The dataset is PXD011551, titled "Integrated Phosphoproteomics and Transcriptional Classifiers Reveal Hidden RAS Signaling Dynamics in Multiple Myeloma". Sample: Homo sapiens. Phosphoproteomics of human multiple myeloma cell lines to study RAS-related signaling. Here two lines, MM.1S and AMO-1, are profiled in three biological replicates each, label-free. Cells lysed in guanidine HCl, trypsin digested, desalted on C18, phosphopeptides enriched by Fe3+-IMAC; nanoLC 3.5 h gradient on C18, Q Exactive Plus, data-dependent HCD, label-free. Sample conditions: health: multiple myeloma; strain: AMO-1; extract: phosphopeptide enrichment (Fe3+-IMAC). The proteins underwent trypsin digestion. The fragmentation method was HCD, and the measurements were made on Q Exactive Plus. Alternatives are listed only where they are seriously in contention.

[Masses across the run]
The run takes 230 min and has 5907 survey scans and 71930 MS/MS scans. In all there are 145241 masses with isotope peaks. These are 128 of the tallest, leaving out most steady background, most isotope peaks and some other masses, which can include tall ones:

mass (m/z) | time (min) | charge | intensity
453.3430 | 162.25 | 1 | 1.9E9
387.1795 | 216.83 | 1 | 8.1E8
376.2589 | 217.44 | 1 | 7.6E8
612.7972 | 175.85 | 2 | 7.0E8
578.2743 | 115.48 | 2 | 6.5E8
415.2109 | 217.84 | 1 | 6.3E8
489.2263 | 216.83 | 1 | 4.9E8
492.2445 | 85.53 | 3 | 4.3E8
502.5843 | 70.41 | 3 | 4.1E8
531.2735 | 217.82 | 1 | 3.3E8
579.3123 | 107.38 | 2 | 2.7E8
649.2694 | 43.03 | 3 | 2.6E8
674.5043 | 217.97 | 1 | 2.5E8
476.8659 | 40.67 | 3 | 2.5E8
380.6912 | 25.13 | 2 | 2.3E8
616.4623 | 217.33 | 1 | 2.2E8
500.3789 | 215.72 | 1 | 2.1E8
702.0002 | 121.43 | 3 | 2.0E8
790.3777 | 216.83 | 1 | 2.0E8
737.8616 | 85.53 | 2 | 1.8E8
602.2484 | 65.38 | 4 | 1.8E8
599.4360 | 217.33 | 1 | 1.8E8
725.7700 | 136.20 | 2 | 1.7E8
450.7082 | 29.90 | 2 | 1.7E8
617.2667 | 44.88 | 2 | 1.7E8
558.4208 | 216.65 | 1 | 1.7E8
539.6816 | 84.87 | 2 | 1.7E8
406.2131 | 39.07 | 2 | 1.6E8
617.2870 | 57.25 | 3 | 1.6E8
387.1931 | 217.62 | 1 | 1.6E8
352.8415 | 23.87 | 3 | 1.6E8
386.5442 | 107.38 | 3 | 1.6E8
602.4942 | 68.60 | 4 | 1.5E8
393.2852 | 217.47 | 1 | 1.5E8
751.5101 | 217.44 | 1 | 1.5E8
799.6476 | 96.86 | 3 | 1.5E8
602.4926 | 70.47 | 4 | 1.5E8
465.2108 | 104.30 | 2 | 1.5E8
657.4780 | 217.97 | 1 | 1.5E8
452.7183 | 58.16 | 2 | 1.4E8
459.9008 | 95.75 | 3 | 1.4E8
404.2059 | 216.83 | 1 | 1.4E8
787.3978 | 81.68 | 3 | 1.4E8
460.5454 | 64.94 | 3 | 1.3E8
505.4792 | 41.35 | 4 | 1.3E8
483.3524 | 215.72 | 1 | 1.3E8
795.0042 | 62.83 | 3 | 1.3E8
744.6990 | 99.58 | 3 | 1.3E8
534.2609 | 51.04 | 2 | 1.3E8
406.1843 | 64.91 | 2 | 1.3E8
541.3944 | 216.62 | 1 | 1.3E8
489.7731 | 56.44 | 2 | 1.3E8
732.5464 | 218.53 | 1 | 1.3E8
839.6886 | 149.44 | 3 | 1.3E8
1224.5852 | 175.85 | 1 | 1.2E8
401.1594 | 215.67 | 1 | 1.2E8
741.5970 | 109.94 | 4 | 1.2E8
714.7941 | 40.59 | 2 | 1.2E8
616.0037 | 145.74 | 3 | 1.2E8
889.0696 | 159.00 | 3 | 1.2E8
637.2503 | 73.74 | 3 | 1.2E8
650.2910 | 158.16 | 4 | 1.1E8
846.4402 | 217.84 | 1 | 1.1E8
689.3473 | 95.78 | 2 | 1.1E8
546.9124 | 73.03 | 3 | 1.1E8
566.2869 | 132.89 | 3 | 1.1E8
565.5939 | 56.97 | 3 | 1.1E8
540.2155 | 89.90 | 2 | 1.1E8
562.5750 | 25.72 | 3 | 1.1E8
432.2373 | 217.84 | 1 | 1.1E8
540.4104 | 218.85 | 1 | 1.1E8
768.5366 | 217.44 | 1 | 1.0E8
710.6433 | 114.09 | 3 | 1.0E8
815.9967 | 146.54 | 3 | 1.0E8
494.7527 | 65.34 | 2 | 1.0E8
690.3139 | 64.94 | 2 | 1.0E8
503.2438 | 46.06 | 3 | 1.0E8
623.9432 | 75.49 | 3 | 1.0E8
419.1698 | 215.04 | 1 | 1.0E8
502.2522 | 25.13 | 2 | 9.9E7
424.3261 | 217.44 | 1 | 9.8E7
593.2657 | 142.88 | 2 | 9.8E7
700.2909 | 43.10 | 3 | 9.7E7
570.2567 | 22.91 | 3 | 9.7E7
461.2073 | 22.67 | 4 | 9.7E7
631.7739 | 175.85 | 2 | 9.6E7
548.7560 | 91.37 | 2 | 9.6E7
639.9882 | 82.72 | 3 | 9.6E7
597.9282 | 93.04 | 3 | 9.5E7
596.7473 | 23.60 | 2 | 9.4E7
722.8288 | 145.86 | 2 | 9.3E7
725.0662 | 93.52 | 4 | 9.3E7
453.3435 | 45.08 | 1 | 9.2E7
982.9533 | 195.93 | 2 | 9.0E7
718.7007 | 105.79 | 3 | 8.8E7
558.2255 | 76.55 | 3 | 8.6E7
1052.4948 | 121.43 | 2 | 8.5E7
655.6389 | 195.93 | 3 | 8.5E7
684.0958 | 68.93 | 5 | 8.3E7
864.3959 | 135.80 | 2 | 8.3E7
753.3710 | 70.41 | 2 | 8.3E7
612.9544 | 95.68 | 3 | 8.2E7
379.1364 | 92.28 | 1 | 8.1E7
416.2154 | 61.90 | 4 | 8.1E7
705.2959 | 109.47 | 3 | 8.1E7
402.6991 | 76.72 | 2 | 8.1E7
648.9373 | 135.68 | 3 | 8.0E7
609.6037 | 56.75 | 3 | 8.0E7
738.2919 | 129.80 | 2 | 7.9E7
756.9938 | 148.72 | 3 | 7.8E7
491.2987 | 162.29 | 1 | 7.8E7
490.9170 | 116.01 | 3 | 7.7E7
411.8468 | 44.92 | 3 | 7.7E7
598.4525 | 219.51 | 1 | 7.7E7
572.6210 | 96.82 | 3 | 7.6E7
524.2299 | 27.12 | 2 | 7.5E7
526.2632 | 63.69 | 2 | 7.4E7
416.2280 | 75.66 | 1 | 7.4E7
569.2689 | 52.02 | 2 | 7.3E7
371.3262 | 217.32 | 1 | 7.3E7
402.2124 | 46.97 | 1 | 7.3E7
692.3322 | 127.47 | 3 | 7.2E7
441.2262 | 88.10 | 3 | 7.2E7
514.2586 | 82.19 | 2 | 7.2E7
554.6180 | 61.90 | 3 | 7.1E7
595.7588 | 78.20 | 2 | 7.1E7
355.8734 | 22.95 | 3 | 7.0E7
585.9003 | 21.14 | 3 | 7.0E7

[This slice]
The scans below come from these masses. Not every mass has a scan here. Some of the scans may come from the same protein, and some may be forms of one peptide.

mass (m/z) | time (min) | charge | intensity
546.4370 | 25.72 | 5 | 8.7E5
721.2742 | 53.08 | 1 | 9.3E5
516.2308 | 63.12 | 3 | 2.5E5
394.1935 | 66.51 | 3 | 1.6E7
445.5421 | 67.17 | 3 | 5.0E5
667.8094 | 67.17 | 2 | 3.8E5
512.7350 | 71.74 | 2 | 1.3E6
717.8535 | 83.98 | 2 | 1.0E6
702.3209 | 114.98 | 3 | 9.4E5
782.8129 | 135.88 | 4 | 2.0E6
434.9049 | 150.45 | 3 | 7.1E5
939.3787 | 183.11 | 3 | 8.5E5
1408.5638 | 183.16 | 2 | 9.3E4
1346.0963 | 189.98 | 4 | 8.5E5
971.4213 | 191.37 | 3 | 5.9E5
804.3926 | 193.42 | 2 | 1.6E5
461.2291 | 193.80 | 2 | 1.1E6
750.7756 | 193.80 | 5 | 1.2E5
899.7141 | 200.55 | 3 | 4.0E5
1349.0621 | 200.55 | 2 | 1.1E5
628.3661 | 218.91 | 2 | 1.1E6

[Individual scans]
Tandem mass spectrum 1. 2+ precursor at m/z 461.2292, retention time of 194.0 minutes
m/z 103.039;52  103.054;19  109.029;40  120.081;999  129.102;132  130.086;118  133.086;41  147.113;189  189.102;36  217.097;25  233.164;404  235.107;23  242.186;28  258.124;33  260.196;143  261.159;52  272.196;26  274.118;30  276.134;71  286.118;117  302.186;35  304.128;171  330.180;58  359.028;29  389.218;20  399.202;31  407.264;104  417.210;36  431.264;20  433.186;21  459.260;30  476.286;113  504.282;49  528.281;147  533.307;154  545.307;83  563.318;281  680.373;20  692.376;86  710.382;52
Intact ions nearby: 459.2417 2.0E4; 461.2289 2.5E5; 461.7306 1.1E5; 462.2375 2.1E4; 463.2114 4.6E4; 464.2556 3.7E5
Best match: LFSS(+79.97)FLK (confidence 55%) or LFS(+79.97)SFLK (confidence 45%)
From: Protein 4.1 (EPB41, P11171)
Fragment matches (top candidate): 120.081 = F immonium, 129.102 = y1-H2O, 130.086 = y1-NH3, 147.113 = y1, 217.097 = internal FS-H2O, 233.164 = a2, 235.107 = internal FS, 242.186 = y2-H2O, 260.196 = y2, 261.159 = b2, 330.180 = b3-H2O, 407.264 = y3, 417.210 = b4-H3PO4, 476.286 = y4-H3PO4, 563.318 = y5-H3PO4, 710.382 = y6-H3PO4

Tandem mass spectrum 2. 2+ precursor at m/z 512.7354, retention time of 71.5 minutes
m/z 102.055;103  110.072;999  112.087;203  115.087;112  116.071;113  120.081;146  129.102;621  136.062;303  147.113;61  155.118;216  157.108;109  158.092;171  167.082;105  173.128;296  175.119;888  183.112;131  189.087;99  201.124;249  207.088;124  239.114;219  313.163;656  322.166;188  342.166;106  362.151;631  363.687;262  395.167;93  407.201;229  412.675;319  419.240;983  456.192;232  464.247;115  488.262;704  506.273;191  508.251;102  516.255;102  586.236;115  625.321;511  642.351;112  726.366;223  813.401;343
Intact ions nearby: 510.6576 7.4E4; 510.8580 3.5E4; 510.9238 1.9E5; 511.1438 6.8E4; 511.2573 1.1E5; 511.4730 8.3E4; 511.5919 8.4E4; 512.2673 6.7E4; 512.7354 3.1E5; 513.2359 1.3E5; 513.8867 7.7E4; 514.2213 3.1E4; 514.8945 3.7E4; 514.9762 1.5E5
Best match: LSTHS(+79.97)PFR (confidence 99%)
From: Protein 4.1 (EPB41, P11171)
Fragment matches: 110.072 = H immonium, 112.087 = R-NH3 immonium, 120.081 = F immonium, 157.108 = y1-H2O, 158.092 = y1-NH3, 173.128 = a2, 175.119 = y1, 183.112 = b2-H2O, 189.087 = internal ST, 201.124 = b2, 239.114 = internal TH, 313.163 = y5-H3PO4²⁺, 362.151 = y5²⁺, 363.687 = y6-H3PO4²⁺, 407.201 = y7-H3PO4²⁺, 412.675 = y6²⁺, 419.240 = y3, 456.192 = y7²⁺, 488.262 = y4-H3PO4, 508.251 = b5-H3PO4, 586.236 = y4, 625.321 = y5-H3PO4, 726.366 = y6-H3PO4, 813.401 = y7-H3PO4

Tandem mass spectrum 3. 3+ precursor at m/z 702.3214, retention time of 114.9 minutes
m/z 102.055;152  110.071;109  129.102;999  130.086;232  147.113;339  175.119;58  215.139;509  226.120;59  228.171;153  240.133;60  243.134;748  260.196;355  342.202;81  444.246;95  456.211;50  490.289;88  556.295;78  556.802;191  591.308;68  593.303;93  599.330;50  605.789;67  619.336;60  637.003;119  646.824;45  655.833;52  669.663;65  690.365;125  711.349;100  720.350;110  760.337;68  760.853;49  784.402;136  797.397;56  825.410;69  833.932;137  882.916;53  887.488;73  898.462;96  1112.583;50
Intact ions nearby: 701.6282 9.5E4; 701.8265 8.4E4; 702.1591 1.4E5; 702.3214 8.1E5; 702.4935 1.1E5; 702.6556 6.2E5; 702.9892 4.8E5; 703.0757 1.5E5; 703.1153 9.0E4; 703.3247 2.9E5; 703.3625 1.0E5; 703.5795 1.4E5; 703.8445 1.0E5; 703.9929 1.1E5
Best match: IEVKEES(+79.97)PQS(+79.97)KAETELK (confidence 99%)
From: Protein 4.1 (EPB41, P11171)
Fragment matches: 102.055 = E immonium, 129.102 = y1-H2O, 130.086 = y1-NH3, 147.113 = y1, 215.139 = a2, 226.120 = internal PQ, 228.171 = internal VK, 243.134 = b2, 260.196 = y2, 342.202 = b3, 444.246 = y8-H3PO4²⁺, 490.289 = y4, 556.802 = y10-H3PO4²⁺, 605.789 = y10²⁺, 669.663 = p-H3PO4³⁺, 690.365 = y6, 711.349 = b6-NH3, 797.397 = b7-H3PO4, 882.916 = y15-H3PO4²⁺, 887.488 = y8-H3PO4, 1112.583 = y10-H3PO4

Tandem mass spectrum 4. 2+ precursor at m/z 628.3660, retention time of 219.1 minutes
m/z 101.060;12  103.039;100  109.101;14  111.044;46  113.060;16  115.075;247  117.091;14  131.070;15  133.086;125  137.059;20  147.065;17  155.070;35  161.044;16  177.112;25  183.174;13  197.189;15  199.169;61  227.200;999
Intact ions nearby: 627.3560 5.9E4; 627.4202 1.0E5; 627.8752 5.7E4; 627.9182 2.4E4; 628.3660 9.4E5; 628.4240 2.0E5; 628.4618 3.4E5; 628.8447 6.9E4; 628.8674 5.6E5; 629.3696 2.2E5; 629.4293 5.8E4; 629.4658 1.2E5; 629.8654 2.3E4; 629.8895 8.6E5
Best match: no reliable match

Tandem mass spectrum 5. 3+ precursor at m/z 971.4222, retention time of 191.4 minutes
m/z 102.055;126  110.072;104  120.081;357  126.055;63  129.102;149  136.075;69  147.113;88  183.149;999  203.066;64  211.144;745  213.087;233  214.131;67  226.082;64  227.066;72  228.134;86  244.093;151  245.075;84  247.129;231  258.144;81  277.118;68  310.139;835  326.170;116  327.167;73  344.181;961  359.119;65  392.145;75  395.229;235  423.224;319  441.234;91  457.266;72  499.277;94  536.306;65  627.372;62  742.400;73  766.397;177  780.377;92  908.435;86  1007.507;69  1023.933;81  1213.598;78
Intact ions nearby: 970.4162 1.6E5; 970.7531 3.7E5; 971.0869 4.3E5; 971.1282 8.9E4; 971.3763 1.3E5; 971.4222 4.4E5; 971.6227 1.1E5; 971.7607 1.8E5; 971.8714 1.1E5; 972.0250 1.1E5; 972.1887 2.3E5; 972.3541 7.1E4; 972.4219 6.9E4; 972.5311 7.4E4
Best match: GRWVKDENVEFDS(+79.97)DEEEPPDLPLD isolated at M+2 (confidence 90%)
From: Sodium channel modifier 1 (SCNM1, Q9BWG6)
Fragment matches: 102.055 = E immonium, 120.081 = F immonium, 214.131 = b2, 247.129 = y2, 310.139 = internal PPD, 326.170 = y3-H2O, 344.181 = y3, 359.119 = internal DEN, 392.145 = internal EFD, 423.224 = internal PPDL, 457.266 = y4, 499.277 = b4, 536.306 = internal PDLPL, 627.372 = b5, 742.400 = b6, 766.397 = y7, 1023.933 = b17-H3PO4²⁺, 1213.598 = b10

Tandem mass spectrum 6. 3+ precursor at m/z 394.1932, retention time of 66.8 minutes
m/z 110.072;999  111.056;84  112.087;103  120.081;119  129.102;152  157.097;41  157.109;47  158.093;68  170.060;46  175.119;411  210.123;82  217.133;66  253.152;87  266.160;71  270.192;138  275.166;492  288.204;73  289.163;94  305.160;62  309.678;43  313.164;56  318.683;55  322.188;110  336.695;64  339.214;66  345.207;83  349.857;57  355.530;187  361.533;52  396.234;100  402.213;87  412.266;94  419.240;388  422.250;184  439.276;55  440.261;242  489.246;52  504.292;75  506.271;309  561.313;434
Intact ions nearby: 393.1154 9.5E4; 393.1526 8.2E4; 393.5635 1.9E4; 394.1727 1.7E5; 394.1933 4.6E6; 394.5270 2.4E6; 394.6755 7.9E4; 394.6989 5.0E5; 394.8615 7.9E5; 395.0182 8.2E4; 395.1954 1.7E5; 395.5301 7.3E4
Best match: RLS(+79.97)THSPFR (confidence 75%) or RLST(+79.97)HSPFR (confidence 25%)
From: Protein 4.1 (EPB41, P11171)
Fragment matches (top candidate): 110.072 = H immonium, 112.087 = R-NH3 immonium, 120.081 = F immonium, 157.109 = y1-H2O, 158.093 = y1-NH3, 175.119 = y1, 210.123 = y3²⁺, 270.192 = b2, 289.163 = b5-H3PO4²⁺, 305.160 = y2-NH3, 313.164 = y5-H2O²⁺, 322.188 = y2, 339.214 = b3-H3PO4, 361.533 = p-H3PO4³⁺, 402.213 = y3-NH3, 419.240 = y3, 440.261 = b4-H3PO4, 489.246 = y4-NH3, 506.271 = y4

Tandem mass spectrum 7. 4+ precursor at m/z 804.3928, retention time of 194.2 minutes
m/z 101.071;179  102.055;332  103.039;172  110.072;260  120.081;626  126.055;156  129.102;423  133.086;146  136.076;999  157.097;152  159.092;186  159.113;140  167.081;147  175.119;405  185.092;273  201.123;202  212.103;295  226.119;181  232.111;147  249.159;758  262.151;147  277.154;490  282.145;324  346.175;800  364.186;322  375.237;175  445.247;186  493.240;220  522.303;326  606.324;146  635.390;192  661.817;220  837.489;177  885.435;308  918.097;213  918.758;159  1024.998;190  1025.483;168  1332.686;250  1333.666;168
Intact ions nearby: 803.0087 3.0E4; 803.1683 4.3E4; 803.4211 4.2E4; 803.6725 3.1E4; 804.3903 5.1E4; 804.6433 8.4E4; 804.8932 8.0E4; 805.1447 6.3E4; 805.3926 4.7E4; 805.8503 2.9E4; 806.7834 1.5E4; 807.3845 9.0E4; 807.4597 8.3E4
Best match: YLSVPPSPNISTSESRS(+79.97)PPEGDTTLFLSR (confidence 40%) or YLSVPPSPNISTS(+79.97)ESRSPPEGDTTLFLSR (confidence 10%) or YLSVPPSPNISTSES(+79.97)RSPPEGDTTLFLSR (confidence 10%) or YLSVPPSPNIS(+79.97)TSESRSPPEGDTTLFLSR (confidence 10%)
From: Death-inducer obliterator 1 (DIDO1, Q9BTC0), if the peptide is right
Fragment matches (top candidate): 102.055 = E immonium, 120.081 = F immonium, 136.076 = Y immonium, 157.097 = internal PS-CO, 167.081 = internal PS-H2O, 175.119 = y1, 185.092 = internal PS, 201.123 = internal LS, 212.103 = internal PN, 249.159 = a2, 262.151 = y2, 277.154 = b2, 282.145 = internal PPS, 346.175 = b3-H2O, 364.186 = b3, 375.237 = y3, 445.247 = b4-H2O, 493.240 = internal PPSPN, 522.303 = y4, 606.324 = internal PPSPNI, 635.390 = y5, 837.489 = y7, 918.097 = y25³⁺, 1024.998 = y19-H3PO4²⁺, 1332.686 = y12

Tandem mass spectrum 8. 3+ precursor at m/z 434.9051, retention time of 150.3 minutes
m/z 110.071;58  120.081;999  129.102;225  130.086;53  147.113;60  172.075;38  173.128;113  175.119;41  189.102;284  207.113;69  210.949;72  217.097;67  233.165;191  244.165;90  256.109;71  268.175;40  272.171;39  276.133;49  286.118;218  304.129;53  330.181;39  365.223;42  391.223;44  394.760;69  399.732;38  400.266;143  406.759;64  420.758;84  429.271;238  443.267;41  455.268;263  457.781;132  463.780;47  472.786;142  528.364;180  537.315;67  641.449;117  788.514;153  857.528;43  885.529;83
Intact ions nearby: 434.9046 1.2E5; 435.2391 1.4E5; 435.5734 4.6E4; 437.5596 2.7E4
Best match: LFSS(+79.97)FLKRPK (confidence 95%)
From: Protein 4.1 (EPB41, P11171)
Fragment matches: 120.081 = F immonium, 129.102 = y1-H2O, 130.086 = y1-NH3, 147.113 = y1, 233.165 = a2, 244.165 = y2, 330.181 = b3-H2O, 394.760 = y6²⁺, 400.266 = y3, 429.271 = y7-H3PO4²⁺, 472.786 = y8-H3PO4²⁺, 528.364 = y4, 641.449 = y5, 788.514 = y6, 857.528 = y7-H3PO4

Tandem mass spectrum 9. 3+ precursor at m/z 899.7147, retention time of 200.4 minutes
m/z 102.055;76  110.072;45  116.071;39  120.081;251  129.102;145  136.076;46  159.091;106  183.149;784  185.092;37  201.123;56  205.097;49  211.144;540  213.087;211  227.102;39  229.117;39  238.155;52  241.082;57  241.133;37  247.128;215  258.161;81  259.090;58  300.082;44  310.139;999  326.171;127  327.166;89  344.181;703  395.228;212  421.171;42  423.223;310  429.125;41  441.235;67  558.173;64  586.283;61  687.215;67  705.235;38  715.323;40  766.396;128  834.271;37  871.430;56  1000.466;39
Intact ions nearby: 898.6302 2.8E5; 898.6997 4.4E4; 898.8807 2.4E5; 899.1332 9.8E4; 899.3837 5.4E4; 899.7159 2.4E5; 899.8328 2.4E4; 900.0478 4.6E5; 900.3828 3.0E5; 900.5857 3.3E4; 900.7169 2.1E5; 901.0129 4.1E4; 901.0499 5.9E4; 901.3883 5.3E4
Best match: WVKDENVEFDS(+79.97)DEEEPPDLPLD (confidence 60%)
From: Sodium channel modifier 1 (SCNM1, Q9BWG6), if the peptide is right
Fragment matches: 102.055 = E immonium, 120.081 = F immonium, 159.091 = W immonium, 229.117 = y2-H2O, 247.128 = y2, 258.161 = a2, 310.139 = internal PPD, 326.171 = y3-H2O, 344.181 = y3, 423.223 = internal PPDL, 766.396 = y7, 871.430 = b7, 1000.466 = b8

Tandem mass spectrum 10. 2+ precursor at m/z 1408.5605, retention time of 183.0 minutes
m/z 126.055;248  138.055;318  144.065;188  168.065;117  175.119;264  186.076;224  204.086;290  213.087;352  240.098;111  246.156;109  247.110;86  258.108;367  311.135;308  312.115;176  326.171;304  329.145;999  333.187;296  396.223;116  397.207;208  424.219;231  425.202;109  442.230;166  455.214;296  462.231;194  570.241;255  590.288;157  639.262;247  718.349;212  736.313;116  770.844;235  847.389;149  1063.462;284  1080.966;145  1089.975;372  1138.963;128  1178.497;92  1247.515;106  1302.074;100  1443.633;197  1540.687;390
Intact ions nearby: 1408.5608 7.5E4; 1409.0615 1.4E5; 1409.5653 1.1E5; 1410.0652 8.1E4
Best match: QEAIPDLEDS(+79.97)PPVS(+79.97)DSEEQQESAR (confidence 99%)
From: Death-inducer obliterator 1 (DIDO1, Q9BTC0)
Fragment matches: 175.119 = y1, 213.087 = internal PD, 240.098 = b2-H2O, 246.156 = y2, 258.108 = b2, 311.135 = b3-H2O, 312.115 = b3-NH3, 326.171 = internal IPD, 329.145 = b3, 333.187 = y3, 397.207 = internal AIPD, 424.219 = b4-H2O, 425.202 = b4-NH3, 442.230 = b4, 455.214 = internal PDLE, 462.231 = y4, 570.241 = internal PDLED, 590.288 = y5, 718.349 = y6, 770.844 = y14-H3PO4²⁺, 847.389 = y7, 1063.462 = y9, 1138.963 = y20-H3PO4²⁺, 1178.497 = y10, 1247.515 = y11-H3PO4, 1443.633 = y13-H3PO4

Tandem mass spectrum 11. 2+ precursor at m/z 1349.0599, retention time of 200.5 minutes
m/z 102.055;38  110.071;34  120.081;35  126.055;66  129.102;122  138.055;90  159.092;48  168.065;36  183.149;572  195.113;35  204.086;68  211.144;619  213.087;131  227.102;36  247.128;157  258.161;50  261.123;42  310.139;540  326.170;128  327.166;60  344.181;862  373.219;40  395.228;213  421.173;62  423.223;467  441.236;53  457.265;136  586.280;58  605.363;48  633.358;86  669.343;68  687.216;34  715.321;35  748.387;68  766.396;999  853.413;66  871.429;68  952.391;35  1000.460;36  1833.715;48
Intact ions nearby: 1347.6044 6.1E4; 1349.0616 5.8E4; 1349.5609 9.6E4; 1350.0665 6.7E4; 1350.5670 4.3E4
Best match: WVKDENVEFDS(+79.97)DEEEPPDLPLD (confidence 90%)
From: Sodium channel modifier 1 (SCNM1, Q9BWG6)
Fragment matches: 102.055 = E immonium, 120.081 = F immonium, 159.092 = W immonium, 183.149 = internal LP-CO, 195.113 = internal PP, 211.144 = internal LP, 213.087 = internal PD, 227.102 = internal EP, 247.128 = y2, 258.161 = a2, 310.139 = internal PPD, 326.170 = y3-H2O, 344.181 = y3, 423.223 = internal PPDL, 457.265 = y4, 633.358 = internal PPDLPL, 669.343 = y6, 748.387 = y7-H2O, 766.396 = y7, 853.413 = b7-H2O, 871.429 = b7

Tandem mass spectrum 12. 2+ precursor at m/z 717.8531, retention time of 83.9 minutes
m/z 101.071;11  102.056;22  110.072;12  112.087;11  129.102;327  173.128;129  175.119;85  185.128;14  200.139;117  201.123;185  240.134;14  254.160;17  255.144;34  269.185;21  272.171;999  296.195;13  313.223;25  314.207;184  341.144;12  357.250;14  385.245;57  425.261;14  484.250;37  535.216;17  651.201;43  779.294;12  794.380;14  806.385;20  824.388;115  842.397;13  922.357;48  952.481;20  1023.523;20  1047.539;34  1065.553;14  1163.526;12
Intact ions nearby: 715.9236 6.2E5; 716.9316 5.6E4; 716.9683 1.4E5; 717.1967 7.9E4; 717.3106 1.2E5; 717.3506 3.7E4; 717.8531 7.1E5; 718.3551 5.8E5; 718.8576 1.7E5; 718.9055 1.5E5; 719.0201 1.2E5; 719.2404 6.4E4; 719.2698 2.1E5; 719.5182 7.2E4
Best match: SILAKPSSS(+79.97)PDPR (confidence 60%) or SILAKPSS(+79.97)SPDPR (confidence 20%) or SILAKPS(+79.97)SSPDPR (confidence 20%)
From: Death-inducer obliterator 1 (DIDO1, Q9BTC0)
Fragment matches (top candidate): 112.087 = R-NH3 immonium, 173.128 = a2, 175.119 = y1, 185.128 = internal LA, 200.139 = internal AK, 201.123 = b2, 254.160 = y2-H2O, 255.144 = y2-NH3, 272.171 = y2, 296.195 = b3-H2O, 313.223 = internal LAK, 314.207 = b3, 357.250 = a4, 385.245 = b4, 484.250 = y4, 651.201 = internal PSSS(+79.97)PD, 824.388 = y8-H3PO4, 922.357 = y8, 952.481 = y9-H3PO4, 1023.523 = y10-H3PO4, 1065.553 = b11-H3PO4, 1163.526 = b11

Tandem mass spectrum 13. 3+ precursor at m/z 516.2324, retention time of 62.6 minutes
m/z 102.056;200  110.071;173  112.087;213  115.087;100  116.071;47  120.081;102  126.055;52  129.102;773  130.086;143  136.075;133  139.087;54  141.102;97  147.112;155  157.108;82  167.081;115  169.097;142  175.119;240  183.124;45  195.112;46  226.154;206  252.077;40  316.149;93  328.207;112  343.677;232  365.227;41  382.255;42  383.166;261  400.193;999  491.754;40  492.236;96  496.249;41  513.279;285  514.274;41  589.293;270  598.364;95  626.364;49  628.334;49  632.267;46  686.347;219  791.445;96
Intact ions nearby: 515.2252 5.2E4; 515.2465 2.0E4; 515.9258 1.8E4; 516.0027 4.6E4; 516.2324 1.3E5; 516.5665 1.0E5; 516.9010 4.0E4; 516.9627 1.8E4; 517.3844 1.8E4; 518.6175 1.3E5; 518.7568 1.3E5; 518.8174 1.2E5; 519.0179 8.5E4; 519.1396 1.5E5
Best match: KYSDS(+79.97)SLPPSNSGK (confidence 25%) or KYSDSS(+79.97)LPPSNSGK (confidence 25%) or KY(+79.97)SDSSLPPSNSGK (confidence 25%) or KYS(+79.97)DSSLPPSNSGK (confidence 15%)
From: AT-rich interactive domain-containing protein 2 (ARID2, Q68CP9)
Fragment matches (top candidate): 129.102 = y1-H2O, 130.086 = y1-NH3, 136.075 = Y immonium, 147.112 = y1, 343.677 = y7²⁺, 492.236 = y5, 589.293 = y6, 686.347 = y7

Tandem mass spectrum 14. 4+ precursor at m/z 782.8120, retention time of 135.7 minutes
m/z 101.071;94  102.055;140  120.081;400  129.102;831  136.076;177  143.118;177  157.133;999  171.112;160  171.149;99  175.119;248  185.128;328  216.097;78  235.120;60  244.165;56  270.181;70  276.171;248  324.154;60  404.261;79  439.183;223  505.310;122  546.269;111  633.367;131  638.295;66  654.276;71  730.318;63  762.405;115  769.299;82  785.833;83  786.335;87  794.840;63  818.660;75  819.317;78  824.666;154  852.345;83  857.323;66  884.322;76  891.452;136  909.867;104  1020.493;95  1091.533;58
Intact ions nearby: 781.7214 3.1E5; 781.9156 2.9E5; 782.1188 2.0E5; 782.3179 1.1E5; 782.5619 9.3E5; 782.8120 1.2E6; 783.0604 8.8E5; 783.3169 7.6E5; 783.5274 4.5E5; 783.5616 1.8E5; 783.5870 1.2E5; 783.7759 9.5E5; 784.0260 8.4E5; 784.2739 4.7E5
Best match: ALFKPPEDS(+79.97)QDDESDS(+79.97)DAEEEQTTKR isolated at M+1 (confidence 50%) or ALFKPPEDSQDDES(+79.97)DS(+79.97)DAEEEQTTKR isolated at M+1 (confidence 25%) or ALFKPPEDS(+79.97)QDDES(+79.97)DSDAEEEQTTKR isolated at M+1 (confidence 10%)
From: THO complex subunit 5 (THOC5, Q13769)
Fragment matches (top candidate): 101.071 = Q immonium, 102.055 = E immonium, 120.081 = F immonium, 157.133 = a2, 175.119 = y1, 185.128 = b2, 276.171 = internal FK, 324.154 = internal PPE, 404.261 = y3, 439.183 = internal PPED, 505.310 = y4, 546.269 = y9²⁺, 633.367 = y5, 638.295 = y11-H3PO4²⁺, 762.405 = y6, 891.452 = y7, 1020.493 = y8, 1091.533 = y9

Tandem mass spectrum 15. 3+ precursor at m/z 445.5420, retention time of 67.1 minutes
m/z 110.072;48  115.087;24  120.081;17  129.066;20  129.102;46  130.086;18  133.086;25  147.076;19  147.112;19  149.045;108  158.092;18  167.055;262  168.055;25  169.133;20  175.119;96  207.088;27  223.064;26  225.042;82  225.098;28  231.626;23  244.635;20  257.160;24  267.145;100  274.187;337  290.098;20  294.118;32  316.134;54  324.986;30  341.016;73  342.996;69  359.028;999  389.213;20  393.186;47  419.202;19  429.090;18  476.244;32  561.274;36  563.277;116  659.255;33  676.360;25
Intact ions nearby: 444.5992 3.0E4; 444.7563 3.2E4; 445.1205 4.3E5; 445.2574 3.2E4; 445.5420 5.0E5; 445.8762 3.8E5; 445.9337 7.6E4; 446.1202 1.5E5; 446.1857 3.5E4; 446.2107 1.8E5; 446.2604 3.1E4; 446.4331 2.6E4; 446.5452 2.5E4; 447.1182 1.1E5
Best match: VSHS(+79.97)PALSSDVR (confidence 90%) or VS(+79.97)HSPALSSDVR (confidence 10%)
From: AT-rich interactive domain-containing protein 2 (ARID2, Q68CP9)
Fragment matches (top candidate): 110.072 = H immonium, 158.092 = y1-NH3, 175.119 = y1, 257.160 = y2-NH3, 274.187 = y2, 290.098 = internal SSD, 389.213 = y3, 393.186 = b4-H3PO4, 476.244 = y4, 561.274 = b6-H3PO4, 563.277 = y5, 659.255 = b6, 676.360 = y6

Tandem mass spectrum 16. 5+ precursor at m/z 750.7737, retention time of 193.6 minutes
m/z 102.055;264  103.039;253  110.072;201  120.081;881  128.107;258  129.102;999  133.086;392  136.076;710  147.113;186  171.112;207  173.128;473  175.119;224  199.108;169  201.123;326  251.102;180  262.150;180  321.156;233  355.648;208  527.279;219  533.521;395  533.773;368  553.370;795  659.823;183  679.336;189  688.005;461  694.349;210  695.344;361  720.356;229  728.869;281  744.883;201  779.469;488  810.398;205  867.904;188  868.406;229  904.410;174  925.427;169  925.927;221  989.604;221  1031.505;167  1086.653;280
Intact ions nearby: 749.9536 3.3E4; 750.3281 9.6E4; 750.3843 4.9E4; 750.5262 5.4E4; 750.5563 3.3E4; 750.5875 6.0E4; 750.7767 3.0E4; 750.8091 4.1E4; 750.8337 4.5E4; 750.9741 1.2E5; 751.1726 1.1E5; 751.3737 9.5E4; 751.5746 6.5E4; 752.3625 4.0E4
Best match: KPSKYPLC(+57.02)SADAAVSTT(+79.97)PPGS(+79.97)PPPPPPLPEPPVLK (confidence 35%) or KPSKYPLC(+57.02)SADAAVST(+79.97)TPPGS(+79.97)PPPPPPLPEPPVLK (confidence 5%) or KPSKYPLC(+57.02)SADAAVS(+79.97)TTPPGS(+79.97)PPPPPPLPEPPVLK (confidence 5%)
From: Death-inducer obliterator 1 (DIDO1, Q9BTC0), if the peptide is right
Fragment matches (top candidate): 102.055 = E immonium, 129.102 = y1-H2O, 136.076 = Y immonium, 147.113 = y1, 553.370 = y5, 659.823 = b12²⁺, 695.344 = b13²⁺, 744.883 = b14²⁺, 779.469 = y7, 989.604 = y9, 1086.653 = y10

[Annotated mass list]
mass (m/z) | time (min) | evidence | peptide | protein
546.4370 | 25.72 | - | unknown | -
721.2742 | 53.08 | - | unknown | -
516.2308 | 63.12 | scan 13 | KYSDS(+79.97)SLPPSNSGK (site uncertain) | ARID2
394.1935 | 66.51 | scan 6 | RLS(+79.97)THSPFR (site uncertain) | EPB41
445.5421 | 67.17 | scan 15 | VSHS(+79.97)PALSSDVR (site uncertain) | ARID2
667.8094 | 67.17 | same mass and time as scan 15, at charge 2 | VSHS(+79.97)PALSSDVR (site uncertain) | ARID2
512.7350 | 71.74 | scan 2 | LSTHS(+79.97)PFR | EPB41
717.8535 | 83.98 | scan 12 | SILAKPSSS(+79.97)PDPR (site uncertain) | DIDO1
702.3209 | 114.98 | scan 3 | IEVKEES(+79.97)PQS(+79.97)KAETELK | EPB41
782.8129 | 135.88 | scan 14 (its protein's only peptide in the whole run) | ALFKPPEDS(+79.97)QDDESDS(+79.97)DAEEEQTTKR isolated at M+1 (site uncertain) | THOC5 (rests on one peptide)
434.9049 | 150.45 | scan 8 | LFSS(+79.97)FLKRPK | EPB41
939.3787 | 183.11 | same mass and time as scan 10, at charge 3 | QEAIPDLEDS(+79.97)PPVS(+79.97)DSEEQQESAR | DIDO1
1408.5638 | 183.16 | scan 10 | QEAIPDLEDS(+79.97)PPVS(+79.97)DSEEQQESAR | DIDO1
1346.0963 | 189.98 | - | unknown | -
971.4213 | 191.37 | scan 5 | GRWVKDENVEFDS(+79.97)DEEEPPDLPLD isolated at M+2 | SCNM1
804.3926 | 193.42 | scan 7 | YLSVPPSPNISTSESRS(+79.97)PPEGDTTLFLSR (only a guess) | DIDO1, if the peptide is right
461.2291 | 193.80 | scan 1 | LFSS(+79.97)FLK (site uncertain) | EPB41
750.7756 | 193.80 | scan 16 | KPSKYPLC(+57.02)SADAAVSTT(+79.97)PPGS(+79.97)PPPPPPLPEPPVLK (only a guess) | DIDO1, if the peptide is right
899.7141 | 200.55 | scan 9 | WVKDENVEFDS(+79.97)DEEEPPDLPLD (uncertain) | SCNM1, if the peptide is right
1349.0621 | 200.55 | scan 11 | WVKDENVEFDS(+79.97)DEEEPPDLPLD | SCNM1
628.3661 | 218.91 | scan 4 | unknown | -

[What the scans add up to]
- Scans 1, 2, 3, 6 and 8: 5 peptides of Protein 4.1 (EPB41, P11171). These scans cover residues 82-91, 182-198 and 707-715 of its 864 residues.
- Scans 5 and 11: 2 peptides of Sodium channel modifier 1 (SCNM1, Q9BWG6). These scans cover residues 207-230 of its 230 residues. Scan 9 may belong here too.
- Scans 10 and 12: 2 peptides of Death-inducer obliterator 1 (DIDO1, Q9BTC0). These scans cover residues 796-819 and 1011-1023 of its 2240 residues. Scans 7 and 16 may belong here too.
- Scans 13 and 15: 2 peptides of AT-rich interactive domain-containing protein 2 (ARID2, Q68CP9). These scans cover residues 1298-1311 and 1493-1504 of its 1835 residues.